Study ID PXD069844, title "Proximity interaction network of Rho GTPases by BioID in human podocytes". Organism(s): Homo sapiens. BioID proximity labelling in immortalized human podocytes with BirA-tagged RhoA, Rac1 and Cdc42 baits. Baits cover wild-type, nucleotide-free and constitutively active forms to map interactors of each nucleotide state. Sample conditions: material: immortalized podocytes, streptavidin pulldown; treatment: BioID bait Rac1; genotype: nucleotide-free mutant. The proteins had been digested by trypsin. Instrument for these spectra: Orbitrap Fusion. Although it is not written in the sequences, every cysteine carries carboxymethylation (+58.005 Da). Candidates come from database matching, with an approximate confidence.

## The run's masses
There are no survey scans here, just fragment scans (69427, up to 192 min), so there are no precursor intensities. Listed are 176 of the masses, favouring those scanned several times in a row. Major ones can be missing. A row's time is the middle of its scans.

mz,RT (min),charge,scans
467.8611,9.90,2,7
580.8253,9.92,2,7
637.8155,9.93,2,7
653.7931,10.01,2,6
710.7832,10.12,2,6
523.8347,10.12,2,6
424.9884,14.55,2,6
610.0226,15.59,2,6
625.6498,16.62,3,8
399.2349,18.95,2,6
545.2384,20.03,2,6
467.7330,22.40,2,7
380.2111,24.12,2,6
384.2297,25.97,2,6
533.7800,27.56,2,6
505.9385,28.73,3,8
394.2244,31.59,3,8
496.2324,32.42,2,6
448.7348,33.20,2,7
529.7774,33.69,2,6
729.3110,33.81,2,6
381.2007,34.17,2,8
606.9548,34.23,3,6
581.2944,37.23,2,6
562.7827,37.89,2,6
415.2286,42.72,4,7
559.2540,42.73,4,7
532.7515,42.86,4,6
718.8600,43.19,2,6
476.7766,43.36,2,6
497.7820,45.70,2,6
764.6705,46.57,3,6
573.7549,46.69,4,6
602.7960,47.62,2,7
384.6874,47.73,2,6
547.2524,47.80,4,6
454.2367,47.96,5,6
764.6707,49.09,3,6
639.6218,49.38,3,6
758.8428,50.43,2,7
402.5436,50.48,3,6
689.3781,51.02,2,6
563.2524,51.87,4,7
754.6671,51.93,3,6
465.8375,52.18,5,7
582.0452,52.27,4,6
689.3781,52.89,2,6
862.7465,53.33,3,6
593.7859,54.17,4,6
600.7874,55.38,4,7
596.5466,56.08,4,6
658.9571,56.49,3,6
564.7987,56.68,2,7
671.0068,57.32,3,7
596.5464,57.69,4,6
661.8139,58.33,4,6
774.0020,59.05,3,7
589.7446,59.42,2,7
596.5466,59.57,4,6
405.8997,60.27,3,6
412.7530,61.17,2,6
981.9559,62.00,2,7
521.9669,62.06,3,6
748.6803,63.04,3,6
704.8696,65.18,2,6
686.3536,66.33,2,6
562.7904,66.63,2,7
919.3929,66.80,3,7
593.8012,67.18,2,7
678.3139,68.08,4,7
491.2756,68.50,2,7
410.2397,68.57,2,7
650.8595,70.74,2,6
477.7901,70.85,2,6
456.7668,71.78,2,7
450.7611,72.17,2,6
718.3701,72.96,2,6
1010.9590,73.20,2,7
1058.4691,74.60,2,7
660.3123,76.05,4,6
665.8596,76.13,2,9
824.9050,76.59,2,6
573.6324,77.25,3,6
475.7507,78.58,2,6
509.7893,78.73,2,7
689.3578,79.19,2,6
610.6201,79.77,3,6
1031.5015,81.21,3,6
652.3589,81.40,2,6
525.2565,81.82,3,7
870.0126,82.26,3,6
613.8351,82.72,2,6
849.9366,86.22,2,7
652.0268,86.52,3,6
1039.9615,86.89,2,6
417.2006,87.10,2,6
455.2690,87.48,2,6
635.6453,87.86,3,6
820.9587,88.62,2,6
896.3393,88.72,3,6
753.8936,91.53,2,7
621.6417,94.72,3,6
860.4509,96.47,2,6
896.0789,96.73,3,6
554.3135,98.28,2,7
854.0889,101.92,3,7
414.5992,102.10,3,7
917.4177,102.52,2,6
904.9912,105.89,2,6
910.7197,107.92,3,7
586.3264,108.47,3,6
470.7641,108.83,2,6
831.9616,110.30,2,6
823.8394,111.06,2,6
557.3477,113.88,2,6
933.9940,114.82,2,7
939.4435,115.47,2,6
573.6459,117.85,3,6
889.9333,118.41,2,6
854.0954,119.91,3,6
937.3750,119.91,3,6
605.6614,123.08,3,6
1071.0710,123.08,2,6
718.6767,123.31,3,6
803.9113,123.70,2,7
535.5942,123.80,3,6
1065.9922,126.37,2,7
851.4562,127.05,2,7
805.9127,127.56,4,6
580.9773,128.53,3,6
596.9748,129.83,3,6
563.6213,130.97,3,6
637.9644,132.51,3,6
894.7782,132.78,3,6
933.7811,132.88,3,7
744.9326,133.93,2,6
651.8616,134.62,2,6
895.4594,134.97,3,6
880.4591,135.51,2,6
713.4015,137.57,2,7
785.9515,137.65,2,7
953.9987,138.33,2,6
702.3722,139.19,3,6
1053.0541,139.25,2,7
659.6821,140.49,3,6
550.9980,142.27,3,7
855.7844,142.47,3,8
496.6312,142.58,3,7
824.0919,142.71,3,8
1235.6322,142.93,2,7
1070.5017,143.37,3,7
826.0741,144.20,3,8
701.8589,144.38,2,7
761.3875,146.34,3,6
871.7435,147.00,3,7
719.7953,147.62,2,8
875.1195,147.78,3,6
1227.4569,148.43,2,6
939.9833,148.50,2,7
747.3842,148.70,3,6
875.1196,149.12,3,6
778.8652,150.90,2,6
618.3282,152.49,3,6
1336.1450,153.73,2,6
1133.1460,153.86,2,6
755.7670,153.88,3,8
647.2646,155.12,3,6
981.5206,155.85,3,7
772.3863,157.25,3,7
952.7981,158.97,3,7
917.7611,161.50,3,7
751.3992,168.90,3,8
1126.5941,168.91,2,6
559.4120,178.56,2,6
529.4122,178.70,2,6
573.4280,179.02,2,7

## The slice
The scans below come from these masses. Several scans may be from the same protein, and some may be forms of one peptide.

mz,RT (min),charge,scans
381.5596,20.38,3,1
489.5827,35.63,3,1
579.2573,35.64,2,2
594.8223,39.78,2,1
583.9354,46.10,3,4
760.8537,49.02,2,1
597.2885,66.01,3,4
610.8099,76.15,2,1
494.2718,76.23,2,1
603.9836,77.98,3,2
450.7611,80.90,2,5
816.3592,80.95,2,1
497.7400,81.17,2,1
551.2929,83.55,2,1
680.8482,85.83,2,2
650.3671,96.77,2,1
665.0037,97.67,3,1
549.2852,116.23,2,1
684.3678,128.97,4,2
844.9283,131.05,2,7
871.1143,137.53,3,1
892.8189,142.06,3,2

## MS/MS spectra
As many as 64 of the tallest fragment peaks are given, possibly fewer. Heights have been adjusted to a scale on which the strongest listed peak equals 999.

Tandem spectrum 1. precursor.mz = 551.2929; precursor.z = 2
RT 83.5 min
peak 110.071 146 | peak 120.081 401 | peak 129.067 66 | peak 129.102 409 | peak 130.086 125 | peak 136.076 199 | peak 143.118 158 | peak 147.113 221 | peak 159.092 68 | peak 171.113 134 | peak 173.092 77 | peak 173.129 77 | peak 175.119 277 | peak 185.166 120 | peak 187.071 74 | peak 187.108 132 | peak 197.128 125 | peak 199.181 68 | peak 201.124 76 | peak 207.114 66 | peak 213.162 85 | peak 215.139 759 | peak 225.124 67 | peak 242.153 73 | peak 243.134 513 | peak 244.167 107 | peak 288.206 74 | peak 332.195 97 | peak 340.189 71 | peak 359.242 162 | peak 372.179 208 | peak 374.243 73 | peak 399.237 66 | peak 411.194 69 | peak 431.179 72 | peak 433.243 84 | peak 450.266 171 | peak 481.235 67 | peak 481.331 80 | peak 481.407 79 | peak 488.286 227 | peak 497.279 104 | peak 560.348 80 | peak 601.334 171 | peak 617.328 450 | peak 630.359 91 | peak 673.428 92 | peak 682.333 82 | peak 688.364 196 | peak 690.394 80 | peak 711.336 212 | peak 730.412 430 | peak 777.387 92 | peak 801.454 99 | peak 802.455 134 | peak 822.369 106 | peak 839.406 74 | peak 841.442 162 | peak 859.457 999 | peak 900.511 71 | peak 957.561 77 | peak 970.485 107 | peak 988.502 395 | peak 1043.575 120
Assigned peaks:
- 175.119: y1
- 215.139: a2
- 225.124: b2-H2O
- 243.134: b2
- 288.206: y2
- 359.242: y3
- 372.179: b3
- 488.286: y4
- 617.328: y5
- 730.412: y6
- 841.442: y7-H2O
- 859.457: y7
- 970.485: y8-H2O
- 988.502: y8
Candidate sequences:
1. IEELEEALR (prob. 99%)

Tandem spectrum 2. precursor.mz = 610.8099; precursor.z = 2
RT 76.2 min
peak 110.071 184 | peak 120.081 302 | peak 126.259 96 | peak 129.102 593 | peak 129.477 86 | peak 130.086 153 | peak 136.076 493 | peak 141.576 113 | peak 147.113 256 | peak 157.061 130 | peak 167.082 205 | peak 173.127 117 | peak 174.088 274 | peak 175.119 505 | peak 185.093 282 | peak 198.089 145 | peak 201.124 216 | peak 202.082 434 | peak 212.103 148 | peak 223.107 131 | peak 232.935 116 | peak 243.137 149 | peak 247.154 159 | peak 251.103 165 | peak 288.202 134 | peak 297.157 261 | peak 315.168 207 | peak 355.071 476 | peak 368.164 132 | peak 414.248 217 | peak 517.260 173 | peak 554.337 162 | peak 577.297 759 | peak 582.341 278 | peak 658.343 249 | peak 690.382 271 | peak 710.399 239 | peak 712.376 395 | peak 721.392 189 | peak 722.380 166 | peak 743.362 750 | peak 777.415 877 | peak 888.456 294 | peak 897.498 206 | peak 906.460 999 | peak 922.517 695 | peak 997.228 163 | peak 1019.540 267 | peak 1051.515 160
Assigned peaks:
- 174.088: a2
- 175.119: y1
- 202.082: b2
- 297.157: b3-H2O
- 315.168: b3
- 577.297: y5
- 690.382: y6
- 777.415: y7
- 888.456: y8-H2O
- 906.460: y8
- 1019.540: y9
Candidate sequences:
1. NSLESISSIDR (prob. 99%)

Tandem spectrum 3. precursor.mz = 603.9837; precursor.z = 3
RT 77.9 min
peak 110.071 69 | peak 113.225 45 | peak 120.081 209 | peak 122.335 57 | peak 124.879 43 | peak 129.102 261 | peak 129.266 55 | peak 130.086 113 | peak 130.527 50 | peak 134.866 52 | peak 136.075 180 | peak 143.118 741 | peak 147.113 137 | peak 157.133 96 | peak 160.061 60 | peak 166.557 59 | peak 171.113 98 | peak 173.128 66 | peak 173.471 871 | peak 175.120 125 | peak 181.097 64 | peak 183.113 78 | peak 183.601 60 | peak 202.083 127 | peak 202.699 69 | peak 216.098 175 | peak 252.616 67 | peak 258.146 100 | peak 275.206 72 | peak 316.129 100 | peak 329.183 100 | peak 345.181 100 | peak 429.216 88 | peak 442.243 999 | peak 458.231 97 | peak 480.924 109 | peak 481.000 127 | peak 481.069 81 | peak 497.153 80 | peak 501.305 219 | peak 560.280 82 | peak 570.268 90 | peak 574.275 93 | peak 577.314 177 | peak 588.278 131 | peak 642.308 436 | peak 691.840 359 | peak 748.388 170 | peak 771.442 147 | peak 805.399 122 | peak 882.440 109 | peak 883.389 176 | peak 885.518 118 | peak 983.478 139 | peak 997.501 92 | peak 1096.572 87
Assigned peaks: none made
Candidate sequences: no confident match

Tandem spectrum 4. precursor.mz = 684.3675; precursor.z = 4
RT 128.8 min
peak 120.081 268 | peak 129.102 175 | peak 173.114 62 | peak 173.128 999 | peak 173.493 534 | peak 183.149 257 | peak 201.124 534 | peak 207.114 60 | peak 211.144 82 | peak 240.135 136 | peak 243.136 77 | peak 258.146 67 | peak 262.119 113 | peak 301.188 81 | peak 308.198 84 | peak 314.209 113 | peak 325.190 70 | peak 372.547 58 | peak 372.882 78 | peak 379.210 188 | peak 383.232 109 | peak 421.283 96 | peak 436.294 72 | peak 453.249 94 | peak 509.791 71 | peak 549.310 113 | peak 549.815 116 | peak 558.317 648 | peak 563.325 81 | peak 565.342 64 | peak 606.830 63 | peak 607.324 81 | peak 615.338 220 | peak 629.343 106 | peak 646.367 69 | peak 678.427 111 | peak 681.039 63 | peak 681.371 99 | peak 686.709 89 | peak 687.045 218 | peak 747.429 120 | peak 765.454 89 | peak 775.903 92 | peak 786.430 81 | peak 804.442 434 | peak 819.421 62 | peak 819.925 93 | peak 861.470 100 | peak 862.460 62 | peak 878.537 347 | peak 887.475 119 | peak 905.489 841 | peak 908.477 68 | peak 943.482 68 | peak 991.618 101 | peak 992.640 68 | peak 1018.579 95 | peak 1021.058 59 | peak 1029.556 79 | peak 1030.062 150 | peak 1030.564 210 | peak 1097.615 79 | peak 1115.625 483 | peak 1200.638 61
Assigned peaks: none made
Candidate sequences: unknown

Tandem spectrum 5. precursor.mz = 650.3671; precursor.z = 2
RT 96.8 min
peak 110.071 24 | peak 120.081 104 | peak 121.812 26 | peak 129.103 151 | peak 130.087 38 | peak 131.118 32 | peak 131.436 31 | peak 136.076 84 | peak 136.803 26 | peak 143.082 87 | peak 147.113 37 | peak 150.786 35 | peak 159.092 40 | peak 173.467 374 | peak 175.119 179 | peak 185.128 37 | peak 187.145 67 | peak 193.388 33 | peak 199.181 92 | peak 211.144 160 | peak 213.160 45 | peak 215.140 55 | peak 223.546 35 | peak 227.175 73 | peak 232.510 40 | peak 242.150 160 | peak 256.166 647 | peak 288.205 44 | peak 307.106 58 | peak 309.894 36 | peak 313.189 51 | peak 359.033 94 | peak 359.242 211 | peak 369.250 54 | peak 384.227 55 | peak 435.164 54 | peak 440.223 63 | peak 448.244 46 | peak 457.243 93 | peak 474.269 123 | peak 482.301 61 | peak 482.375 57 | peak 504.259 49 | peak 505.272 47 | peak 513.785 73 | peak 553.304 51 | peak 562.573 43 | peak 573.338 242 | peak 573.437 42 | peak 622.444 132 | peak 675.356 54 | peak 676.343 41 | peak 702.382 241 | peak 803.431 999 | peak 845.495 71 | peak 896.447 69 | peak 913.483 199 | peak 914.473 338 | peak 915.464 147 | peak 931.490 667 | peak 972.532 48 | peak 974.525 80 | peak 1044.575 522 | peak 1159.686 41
Assigned peaks:
- 143.082: b2
- 175.119: y1
- 185.128: internal AI
- 199.181: internal IL-CO
- 227.175: internal IL
- 242.150: internal LQ
- 256.166: b3
- 288.205: y2
- 359.242: y3
- 369.250: b4
- 457.243: y4-NH3
- 474.269: y4
- 513.785: y9-H2O²⁺
- 573.338: y5
- 702.382: y6
- 803.431: y7
- 913.483: y8-H2O
- 931.490: y8
- 1044.575: y9
Candidate sequences:
1. AAILQTEVDALR (prob. 99%)

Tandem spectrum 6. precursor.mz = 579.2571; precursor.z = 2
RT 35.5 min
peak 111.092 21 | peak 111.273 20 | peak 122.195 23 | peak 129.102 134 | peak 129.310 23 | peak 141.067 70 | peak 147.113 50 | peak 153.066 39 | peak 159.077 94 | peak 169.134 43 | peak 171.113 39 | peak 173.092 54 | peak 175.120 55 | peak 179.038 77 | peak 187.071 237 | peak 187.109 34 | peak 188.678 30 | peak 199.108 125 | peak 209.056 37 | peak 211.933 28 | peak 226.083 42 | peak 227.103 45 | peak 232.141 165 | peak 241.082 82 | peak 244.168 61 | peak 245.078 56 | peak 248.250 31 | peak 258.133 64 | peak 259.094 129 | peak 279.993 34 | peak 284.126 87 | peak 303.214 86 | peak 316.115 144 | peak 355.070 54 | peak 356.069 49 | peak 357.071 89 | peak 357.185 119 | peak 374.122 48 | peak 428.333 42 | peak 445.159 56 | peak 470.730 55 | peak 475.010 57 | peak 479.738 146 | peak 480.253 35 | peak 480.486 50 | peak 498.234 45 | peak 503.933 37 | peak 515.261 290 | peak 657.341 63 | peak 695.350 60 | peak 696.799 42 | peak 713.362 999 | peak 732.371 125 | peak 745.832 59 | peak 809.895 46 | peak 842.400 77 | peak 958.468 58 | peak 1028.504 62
Assigned peaks:
- 159.077: a2
- 171.113: internal PT-CO
- 175.120: y1
- 187.071: b2
- 199.108: internal PT
- 227.103: internal EP
- 232.141: y2
- 241.082: internal EE-H2O
- 245.078: internal DE
- 258.133: y5²⁺
- 259.094: internal EE
- 284.126: internal PAD
- 316.115: b3
- 357.185: y7²⁺
- 374.122: internal DEE
- 445.159: b4
- 498.234: y5-NH3
- 515.261: y5
- 695.350: y7-H2O
- 713.362: y7
- 842.400: y8
Candidate sequences:
1. ADEEPTPADGR (prob. 99%)

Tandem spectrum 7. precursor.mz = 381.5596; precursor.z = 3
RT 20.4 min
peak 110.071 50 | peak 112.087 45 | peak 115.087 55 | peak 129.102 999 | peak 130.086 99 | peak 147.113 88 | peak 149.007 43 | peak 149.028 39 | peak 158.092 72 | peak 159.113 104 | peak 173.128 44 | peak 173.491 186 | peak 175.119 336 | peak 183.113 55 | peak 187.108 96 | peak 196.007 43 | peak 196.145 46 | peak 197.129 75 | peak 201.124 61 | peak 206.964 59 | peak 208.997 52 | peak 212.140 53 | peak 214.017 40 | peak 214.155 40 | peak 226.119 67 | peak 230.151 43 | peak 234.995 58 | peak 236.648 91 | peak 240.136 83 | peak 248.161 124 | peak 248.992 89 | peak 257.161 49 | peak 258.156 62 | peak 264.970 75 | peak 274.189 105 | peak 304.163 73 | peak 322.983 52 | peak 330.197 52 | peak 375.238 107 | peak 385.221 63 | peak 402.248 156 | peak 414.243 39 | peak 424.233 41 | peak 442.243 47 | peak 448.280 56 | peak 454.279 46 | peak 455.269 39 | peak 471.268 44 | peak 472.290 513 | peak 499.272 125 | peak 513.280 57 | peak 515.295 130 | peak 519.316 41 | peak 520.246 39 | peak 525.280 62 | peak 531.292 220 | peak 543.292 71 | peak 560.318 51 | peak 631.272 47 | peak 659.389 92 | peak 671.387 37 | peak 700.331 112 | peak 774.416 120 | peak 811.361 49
Assigned peaks:
- 112.087: imm. R-NH3
- 158.092: y1-NH3
- 175.119: y1
- 236.648: y4²⁺
- 257.161: y2-NH3
- 258.156: b2
- 274.189: y2
- 375.238: y3
- 424.233: b4-H2O
- 442.243: b4
- 454.279: y4-H2O
- 472.290: y4
- 515.295: a5
- 525.280: b5-H2O
- 543.292: b5
- 671.387: b6
Candidate sequences:
1. RTPSTKPTVR (prob. 99%)

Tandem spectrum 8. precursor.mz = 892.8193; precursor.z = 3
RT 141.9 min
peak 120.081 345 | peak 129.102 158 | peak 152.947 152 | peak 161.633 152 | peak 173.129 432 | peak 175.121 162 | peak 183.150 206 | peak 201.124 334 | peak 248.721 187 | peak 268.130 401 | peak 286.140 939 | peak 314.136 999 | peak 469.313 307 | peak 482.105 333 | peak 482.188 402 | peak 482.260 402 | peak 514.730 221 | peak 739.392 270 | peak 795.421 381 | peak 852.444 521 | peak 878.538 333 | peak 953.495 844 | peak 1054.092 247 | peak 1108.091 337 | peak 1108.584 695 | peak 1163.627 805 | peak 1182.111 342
Assigned peaks:
- 120.081: imm. F
- 173.129: a2
- 175.121: y1
- 201.124: b2
- 795.421: y7
- 852.444: y8
- 878.538: b8
- 953.495: y9
- 1163.627: y11
Candidate sequences:
1. SLIEKPPILSSSFNPITGTMLAGFR (prob. 90%)

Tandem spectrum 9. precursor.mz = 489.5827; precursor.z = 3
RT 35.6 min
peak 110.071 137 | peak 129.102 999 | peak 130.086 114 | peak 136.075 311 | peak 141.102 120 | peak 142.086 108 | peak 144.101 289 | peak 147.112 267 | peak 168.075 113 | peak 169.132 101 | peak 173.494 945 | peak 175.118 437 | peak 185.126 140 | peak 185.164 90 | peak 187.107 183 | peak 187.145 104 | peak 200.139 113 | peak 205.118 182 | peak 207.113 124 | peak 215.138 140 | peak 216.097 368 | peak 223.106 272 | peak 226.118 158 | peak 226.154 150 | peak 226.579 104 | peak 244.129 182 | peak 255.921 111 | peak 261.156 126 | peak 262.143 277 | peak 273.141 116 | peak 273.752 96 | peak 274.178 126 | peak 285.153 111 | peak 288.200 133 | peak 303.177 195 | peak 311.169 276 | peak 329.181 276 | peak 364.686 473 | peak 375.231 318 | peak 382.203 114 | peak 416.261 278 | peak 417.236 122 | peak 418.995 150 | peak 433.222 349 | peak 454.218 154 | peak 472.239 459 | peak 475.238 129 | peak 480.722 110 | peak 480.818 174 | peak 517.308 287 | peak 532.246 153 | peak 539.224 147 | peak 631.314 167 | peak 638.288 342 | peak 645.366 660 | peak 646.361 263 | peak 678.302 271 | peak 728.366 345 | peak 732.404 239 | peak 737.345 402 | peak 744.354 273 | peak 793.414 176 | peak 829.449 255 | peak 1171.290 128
Assigned peaks:
- 110.071: imm. H
- 129.102: a2
- 175.118: y1
- 216.097: internal SGA
- 226.118: b3-H2O
- 244.129: b3
- 303.177: y2
- 416.261: y3
- 517.308: y4
- 638.288: b6
- 645.366: y6
- 732.404: y7
- 829.449: y8
Candidate sequences:
1. VGSHEQPSGATLQR (prob. 99%)

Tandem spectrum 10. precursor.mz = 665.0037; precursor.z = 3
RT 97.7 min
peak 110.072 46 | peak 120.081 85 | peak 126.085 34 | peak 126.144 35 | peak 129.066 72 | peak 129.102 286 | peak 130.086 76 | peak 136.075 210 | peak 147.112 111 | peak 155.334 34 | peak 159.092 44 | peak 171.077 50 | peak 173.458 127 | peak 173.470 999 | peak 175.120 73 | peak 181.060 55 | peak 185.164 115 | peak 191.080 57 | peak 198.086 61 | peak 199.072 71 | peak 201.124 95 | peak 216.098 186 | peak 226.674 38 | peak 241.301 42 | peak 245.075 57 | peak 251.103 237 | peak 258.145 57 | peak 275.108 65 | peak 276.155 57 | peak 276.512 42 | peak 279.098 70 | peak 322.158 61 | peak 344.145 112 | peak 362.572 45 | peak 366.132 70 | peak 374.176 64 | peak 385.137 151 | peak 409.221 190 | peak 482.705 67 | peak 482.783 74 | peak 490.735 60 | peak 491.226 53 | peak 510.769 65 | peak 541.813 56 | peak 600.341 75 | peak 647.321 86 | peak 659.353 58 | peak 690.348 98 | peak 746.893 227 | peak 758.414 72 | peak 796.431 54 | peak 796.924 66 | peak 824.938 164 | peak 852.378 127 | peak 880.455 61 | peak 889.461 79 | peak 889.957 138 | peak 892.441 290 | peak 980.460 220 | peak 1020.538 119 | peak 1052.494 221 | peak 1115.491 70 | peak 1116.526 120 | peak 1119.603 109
Assigned peaks:
- 129.102: y1-H2O
- 130.086: y1-NH3
- 136.075: imm. Y
- 147.112: y1
- 198.086: b2-H2O
- 199.072: b2-NH3
- 216.098: b2
- 258.145: y2-H2O
- 276.155: y2
- 374.176: internal VLC
- 385.137: b4-NH3
- 510.769: y8²⁺
- 690.348: y11²⁺
- 746.893: y12²⁺
- 796.431: y13²⁺
- 824.938: y14²⁺
- 880.455: y15-H2O²⁺
- 889.461: y15²⁺
- 889.957: y15²⁺ isotope
- 892.441: y7
- 1020.538: y8
- 1119.603: y9
Candidate sequences:
1. TNEGVLCVVKPLNYEEK (prob. 99%)

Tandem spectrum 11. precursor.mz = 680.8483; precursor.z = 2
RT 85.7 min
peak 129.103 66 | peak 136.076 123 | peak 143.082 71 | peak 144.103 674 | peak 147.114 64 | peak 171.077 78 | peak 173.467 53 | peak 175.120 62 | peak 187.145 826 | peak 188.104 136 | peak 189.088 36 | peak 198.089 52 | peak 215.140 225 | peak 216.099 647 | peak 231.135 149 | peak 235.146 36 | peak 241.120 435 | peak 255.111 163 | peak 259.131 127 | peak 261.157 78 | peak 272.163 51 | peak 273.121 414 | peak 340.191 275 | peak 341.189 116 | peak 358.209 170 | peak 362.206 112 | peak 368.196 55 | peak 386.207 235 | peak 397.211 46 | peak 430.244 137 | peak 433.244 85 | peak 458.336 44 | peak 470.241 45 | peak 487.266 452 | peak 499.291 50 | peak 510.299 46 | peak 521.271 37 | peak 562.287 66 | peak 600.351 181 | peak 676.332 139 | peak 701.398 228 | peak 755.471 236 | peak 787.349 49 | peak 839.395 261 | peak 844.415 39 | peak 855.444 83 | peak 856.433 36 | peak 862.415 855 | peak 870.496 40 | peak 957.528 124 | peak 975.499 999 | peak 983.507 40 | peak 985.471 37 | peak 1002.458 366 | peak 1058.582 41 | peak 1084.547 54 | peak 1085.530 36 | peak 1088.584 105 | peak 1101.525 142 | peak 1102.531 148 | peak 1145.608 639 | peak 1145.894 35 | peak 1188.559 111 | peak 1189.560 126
Assigned peaks:
- 175.120: y1
- 188.104: a2
- 198.089: b2-H2O
- 216.099: b2
- 255.111: b3-H2O
- 272.163: internal TGI
- 273.121: b3
- 358.209: a4
- 368.196: b4-H2O
- 386.207: b4
- 430.244: y4
- 470.241: y5-NH3
- 487.266: y5
- 499.291: b5
- 600.351: y6
- 701.398: y7
- 856.433: b8-H2O
- 862.415: y8
- 975.499: y9
- 1088.584: y10
- 1145.608: y11
Candidate sequences:
1. NTGIICTIGPASR (prob. 99%)
Apparently also in the isolation window: TISTSDPAEVLVK, charge 2, m/z 680.37; its peaks: y1 147.114, b2 215.140, y4 458.336, y7 755.471, y8 870.496, y9 957.528, y10 1058.582

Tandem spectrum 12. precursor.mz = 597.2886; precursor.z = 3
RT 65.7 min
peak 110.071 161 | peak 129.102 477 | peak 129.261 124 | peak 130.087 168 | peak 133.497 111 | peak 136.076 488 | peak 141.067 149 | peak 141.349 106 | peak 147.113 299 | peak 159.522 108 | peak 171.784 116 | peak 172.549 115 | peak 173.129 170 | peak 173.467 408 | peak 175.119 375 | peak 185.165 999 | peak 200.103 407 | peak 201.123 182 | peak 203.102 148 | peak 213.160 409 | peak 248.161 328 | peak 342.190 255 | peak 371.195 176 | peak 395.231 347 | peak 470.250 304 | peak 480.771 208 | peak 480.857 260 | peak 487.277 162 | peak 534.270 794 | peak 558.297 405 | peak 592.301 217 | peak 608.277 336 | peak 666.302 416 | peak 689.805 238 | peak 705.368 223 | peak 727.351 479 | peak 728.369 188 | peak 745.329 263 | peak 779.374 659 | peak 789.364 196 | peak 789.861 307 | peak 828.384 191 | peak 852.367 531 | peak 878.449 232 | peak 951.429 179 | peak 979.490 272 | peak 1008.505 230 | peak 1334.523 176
Assigned peaks:
- 129.102: y1-H2O
- 130.087: y1-NH3
- 136.076: imm. Y
- 147.113: y1
- 248.161: y2
- 342.190: b3
- 395.231: y3
- 470.250: b4
- 558.297: y4
- 608.277: b10-NH3²⁺
- 689.805: b11-NH3²⁺
- 705.368: y5
- 727.351: b6
Candidate sequences:
1. RANQQETEQFYFTK (prob. 99%)

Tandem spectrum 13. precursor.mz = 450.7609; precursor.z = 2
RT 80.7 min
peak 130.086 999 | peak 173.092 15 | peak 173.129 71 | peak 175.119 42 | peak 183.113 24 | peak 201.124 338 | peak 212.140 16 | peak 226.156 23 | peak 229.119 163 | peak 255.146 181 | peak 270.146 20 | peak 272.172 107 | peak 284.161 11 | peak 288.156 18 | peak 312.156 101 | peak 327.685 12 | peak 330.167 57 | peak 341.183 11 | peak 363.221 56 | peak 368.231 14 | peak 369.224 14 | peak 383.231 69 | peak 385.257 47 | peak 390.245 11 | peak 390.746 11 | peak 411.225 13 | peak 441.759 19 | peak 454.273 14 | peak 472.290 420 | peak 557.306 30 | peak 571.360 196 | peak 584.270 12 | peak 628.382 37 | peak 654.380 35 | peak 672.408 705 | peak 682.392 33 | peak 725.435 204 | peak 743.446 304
Assigned peaks:
- 175.119: y1
- 201.124: a2
- 229.119: b2
- 255.146: y2-NH3
- 272.172: y2
- 312.156: b3-H2O
- 330.167: b3
- 411.225: b4-H2O
- 441.759: precursor-H2O²⁺
- 454.273: y4-H2O
- 472.290: y4
- 571.360: y5
- 672.408: y6
Candidate sequences:
1. IDTVLSPR (prob. 70%)
2. IDVTLSPR (prob. 5%)
3. another sequence or form (prob. 25%)
These differ by one swap of neighbours.

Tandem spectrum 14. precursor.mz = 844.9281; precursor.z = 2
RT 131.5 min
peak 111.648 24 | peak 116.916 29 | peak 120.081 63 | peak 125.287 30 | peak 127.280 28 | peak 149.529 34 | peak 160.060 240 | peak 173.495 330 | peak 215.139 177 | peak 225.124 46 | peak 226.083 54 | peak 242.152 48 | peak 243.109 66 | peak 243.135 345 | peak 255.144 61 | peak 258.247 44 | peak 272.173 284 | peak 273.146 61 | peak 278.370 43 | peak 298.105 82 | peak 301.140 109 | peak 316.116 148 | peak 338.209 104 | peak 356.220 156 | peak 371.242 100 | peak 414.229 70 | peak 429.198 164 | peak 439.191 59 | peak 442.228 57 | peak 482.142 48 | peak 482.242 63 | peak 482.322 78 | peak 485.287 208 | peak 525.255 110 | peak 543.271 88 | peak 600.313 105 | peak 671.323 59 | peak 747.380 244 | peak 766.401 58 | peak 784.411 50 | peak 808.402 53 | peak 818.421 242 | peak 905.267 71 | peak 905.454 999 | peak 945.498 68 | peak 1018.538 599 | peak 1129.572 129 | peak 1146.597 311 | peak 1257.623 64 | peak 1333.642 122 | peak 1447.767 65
Assigned peaks: none made
Candidate sequences: unknown

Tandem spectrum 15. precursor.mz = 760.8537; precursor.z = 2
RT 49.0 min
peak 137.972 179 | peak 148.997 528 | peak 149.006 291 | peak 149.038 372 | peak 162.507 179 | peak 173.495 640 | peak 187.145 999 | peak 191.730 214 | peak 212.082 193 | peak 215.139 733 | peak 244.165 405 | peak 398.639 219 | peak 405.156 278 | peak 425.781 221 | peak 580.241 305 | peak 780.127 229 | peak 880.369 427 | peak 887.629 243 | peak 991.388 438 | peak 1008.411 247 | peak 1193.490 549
Assigned peaks:
- 187.145: a2
- 215.139: b2
- 580.241: y5
- 991.388: y9-NH3
- 1008.411: y9
- 1193.490: y11
Candidate sequences:
1. TIIGQQGDQSCANK (prob. 90%)

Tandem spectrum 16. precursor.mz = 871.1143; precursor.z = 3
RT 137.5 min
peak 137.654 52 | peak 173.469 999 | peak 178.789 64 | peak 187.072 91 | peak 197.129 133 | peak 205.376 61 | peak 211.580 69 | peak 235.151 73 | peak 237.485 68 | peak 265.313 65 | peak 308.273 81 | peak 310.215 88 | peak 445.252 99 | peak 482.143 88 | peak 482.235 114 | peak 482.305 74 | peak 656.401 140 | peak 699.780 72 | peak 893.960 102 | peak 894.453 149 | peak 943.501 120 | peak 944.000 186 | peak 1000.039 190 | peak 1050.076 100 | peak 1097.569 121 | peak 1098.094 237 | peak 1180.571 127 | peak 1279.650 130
Assigned peaks:
- 187.072: b2
- 310.215: internal PVI
- 656.401: y6
- 893.960: y17²⁺
- 943.501: y18²⁺
- 944.000: y18²⁺ isotope
- 1000.039: y19²⁺
- 1098.094: y21²⁺
Candidate sequences:
1. GEETPVIVGSALCALEGRDPELGLK (prob. 90%)

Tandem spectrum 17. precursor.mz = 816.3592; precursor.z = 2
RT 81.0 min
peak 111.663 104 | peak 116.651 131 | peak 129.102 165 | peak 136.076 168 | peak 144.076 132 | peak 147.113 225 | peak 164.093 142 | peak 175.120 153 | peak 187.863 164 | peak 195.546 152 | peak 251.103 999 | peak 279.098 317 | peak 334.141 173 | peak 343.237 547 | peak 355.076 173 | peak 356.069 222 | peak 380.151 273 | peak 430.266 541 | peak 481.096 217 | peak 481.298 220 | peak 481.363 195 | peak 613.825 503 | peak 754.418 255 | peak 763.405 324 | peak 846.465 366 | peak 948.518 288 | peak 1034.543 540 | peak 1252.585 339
Assigned peaks:
- 129.102: y1-H2O
- 136.076: imm. Y
- 147.113: y1
- 251.103: a2
- 279.098: b2
- 343.237: y3
- 380.151: b3
- 430.266: y4
- 846.465: y8
- 1034.543: y10
- 1252.585: y12
Candidate sequences:
1. DYTGCSTSESLSPVK (prob. 99%)

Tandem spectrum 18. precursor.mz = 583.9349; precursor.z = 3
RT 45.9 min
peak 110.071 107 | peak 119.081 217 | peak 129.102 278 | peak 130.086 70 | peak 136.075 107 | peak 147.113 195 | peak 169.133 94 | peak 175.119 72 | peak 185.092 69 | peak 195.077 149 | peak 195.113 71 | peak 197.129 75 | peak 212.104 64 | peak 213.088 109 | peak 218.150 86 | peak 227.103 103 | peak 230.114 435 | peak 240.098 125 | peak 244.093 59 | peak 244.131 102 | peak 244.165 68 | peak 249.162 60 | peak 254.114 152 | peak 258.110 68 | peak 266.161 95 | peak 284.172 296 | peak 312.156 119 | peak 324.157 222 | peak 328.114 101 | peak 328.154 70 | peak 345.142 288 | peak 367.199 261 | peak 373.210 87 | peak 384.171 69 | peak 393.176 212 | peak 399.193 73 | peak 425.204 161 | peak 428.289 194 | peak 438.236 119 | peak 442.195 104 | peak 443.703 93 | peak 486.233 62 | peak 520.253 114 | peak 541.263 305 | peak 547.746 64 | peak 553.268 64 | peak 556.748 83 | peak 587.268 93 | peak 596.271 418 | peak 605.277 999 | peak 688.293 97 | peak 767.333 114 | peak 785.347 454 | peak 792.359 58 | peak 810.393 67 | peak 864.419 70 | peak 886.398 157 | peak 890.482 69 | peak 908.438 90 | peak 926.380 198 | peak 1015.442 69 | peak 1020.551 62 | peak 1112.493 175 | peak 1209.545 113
Assigned peaks:
- 110.071: imm. H
- 129.102: y1-H2O
- 130.086: y1-NH3
- 147.113: y1
- 169.133: internal PV-CO
- 185.092: internal PS
- 195.113: internal PP
- 197.129: internal PV
- 212.104: b2-H2O
- 213.088: b2-NH3
- 227.103: internal PE
- 230.114: b2
- 244.093: internal QD
- 266.161: y2-H2O
- 284.172: y2
- 312.156: internal DPV
- 324.157: internal PPE
- 328.114: b3-NH3
- 328.154: internal PET
- 345.142: b3
- 384.171: y7-H2O²⁺
- 393.176: y7²⁺
- 425.204: internal PPET
- 442.195: b4
- 443.703: y8²⁺
- 486.233: y4
- 541.263: b5
- 547.746: y10-H2O²⁺
- 556.748: y10²⁺
- 596.271: y11-H2O²⁺
- 605.277: y11²⁺
- 688.293: y6
- 767.333: y7-H2O
- 785.347: y7
- 864.419: b8
- 886.398: y8
- 1015.442: y9
- 1112.493: y10
- 1209.545: y11
Candidate sequences:
1. TQDPVPPETPSDSDHK (prob. 99%)

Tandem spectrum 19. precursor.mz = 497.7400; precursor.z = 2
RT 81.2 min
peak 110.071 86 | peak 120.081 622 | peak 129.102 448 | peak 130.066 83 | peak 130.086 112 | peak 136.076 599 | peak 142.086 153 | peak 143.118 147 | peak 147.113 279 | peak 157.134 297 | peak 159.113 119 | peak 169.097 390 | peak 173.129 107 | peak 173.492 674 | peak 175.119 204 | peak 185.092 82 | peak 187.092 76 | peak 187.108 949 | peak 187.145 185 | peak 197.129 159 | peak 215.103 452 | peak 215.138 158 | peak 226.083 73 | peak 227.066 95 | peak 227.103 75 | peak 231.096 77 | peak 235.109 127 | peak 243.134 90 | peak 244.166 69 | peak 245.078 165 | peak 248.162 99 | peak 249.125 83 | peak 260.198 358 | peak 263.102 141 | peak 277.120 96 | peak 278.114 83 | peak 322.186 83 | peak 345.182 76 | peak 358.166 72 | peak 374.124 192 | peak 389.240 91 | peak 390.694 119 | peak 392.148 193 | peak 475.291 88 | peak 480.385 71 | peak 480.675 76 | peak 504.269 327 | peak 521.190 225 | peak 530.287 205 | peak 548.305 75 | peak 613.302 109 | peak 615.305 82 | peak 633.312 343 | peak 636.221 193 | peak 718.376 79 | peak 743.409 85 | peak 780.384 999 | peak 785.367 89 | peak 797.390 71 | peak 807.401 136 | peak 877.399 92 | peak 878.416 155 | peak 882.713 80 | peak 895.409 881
Assigned peaks:
- 120.081: imm. F
- 129.102: y1-H2O
- 130.086: y1-NH3
- 147.113: y1
- 187.108: a2
- 215.103: b2
- 215.138: internal EI-CO
- 227.066: internal ED-H2O
- 235.109: internal DF-CO
- 243.134: internal EI
- 245.078: internal ED
- 249.125: internal FE-CO
- 260.198: y2
- 263.102: internal DF
- 277.120: internal FE
- 389.240: y3
- 390.694: y6²⁺
- 392.148: internal DFE
- 504.269: y4
- 521.190: internal FEDE
- 615.305: y5-H2O
- 633.312: y5
- 780.384: y6
- 877.399: y7-H2O
- 895.409: y7
Candidate sequences:
1. VDFEDEIK (prob. 99%)

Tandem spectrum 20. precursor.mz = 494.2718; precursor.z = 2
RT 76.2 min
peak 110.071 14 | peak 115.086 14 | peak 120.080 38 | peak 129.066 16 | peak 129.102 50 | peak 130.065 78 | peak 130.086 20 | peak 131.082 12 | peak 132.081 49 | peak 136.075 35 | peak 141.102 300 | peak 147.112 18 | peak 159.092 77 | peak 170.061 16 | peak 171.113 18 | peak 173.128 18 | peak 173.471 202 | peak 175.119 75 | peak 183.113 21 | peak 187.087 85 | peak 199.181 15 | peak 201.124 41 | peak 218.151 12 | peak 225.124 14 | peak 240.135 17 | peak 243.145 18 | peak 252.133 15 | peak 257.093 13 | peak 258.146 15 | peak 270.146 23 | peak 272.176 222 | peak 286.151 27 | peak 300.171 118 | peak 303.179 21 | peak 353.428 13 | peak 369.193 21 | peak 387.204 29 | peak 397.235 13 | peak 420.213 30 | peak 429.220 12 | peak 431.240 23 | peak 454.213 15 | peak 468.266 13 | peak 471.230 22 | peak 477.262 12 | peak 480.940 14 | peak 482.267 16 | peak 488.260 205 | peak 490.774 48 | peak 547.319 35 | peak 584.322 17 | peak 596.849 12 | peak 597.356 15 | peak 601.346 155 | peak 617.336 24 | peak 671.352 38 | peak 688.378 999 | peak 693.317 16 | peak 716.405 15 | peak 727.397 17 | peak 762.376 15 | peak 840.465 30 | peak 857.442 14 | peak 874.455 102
Assigned peaks:
- 159.092: imm. W
- 171.113: internal LG
- 173.128: internal SL-CO
- 175.119: y1
- 183.113: internal SL-H2O
- 201.124: internal SL
- 240.135: internal SLG-H2O
- 258.146: internal SLG
- 272.176: a2
- 286.151: y2-NH3
- 300.171: b2
- 303.179: y2
- 369.193: b3-H2O
- 387.204: b3
- 429.220: y7-NH3²⁺
- 431.240: y3
- 471.230: y4-NH3
- 488.260: y4
- 584.322: y5-NH3
- 601.346: y5
- 671.352: y6-NH3
- 688.378: y6
- 857.442: y7-NH3
- 874.455: y7
Candidate sequences:
1. LWSLGQQR (prob. 99%)

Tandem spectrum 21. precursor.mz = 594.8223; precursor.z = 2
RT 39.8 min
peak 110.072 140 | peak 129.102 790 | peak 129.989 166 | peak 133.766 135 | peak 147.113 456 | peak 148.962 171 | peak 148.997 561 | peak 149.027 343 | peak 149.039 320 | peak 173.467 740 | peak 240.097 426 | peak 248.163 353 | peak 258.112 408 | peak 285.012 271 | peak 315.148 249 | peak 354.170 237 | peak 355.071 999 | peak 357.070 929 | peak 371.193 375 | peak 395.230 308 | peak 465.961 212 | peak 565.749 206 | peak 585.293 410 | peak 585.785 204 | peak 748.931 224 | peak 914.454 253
Assigned peaks: none made
Candidate sequences: unassigned

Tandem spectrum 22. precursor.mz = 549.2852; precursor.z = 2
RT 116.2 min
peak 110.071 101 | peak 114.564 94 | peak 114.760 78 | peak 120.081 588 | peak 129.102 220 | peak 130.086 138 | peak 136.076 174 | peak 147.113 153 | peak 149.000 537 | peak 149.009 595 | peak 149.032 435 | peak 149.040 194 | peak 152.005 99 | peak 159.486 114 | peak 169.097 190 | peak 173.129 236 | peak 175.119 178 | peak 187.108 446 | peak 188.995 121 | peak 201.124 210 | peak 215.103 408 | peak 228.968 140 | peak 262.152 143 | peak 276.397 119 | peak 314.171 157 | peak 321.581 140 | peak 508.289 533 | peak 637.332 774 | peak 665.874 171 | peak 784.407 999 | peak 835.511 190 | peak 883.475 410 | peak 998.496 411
Assigned peaks:
- 120.081: imm. F
- 175.119: y1
- 187.108: a2
- 215.103: b2
- 262.152: y2
- 314.171: b3
- 508.289: y4
- 637.332: y5
- 784.407: y6
- 883.475: y7
- 998.496: y8
Candidate sequences:
1. VDVFEFVSR (prob. 99%)

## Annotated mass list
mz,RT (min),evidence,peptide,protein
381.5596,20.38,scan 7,RTPSTKPTVR,MTSS2
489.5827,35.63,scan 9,VGSHEQPSGATLQR,MTSS2
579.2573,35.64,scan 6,ADEEPTPADGR,KIAA1143
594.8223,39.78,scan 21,unknown,-
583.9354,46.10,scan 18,TQDPVPPETPSDSDHK,MED19
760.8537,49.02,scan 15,TIIGQQGDQSCANK,RFC1
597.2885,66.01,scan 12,RANQQETEQFYFTK,SRGAP2
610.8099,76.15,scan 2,NSLESISSIDR,SCRIB
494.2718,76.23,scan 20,LWSLGQQR,WDR48
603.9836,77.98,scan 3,unknown,-
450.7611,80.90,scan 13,IDTVLSPR (uncertain),-
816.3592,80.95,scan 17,DYTGCSTSESLSPVK,MPZL1
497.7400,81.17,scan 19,VDFEDEIK,WDR48
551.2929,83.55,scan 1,IEELEEALR,ERC1
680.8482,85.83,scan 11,NTGIICTIGPASR,PKM
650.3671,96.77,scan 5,AAILQTEVDALR,ERC1 (or a close relative)
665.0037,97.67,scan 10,TNEGVLCVVKPLNYEEK,DSC2
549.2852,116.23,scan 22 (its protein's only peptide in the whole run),VDVFEFVSR,PTPRE (rests on one peptide)
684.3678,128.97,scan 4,unknown,-
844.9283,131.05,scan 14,unknown,-
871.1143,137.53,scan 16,GEETPVIVGSALCALEGRDPELGLK,TUFM
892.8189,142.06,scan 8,SLIEKPPILSSSFNPITGTMLAGFR,MED19

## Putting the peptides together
- Scans 1 and 5: 2 peptides of ELKS/Rab6-interacting/CAST family member 1 (ERC1, Q8IUD2). These scans cover residues 517-528 and 839-847 of its 1116 residues. 1 of the peptides could also come from a close relative.
- Scans 7 and 9: 2 peptides of Protein MTSS 2 (MTSS2, Q765P7). These scans cover residues 381-394 and 566-575 of its 747 residues.
- Scans 8 and 18: 2 peptides of Mediator of RNA polymerase II transcription subunit 19 (MED19, A0JLT2). These scans cover residues 129-153 and 184-199 of its 244 residues.
- Scans 19 and 20: 2 peptides of WD repeat-containing protein 48 (WDR48, Q8TAF3). These scans cover residues 236-243 and 401-408 of its 677 residues.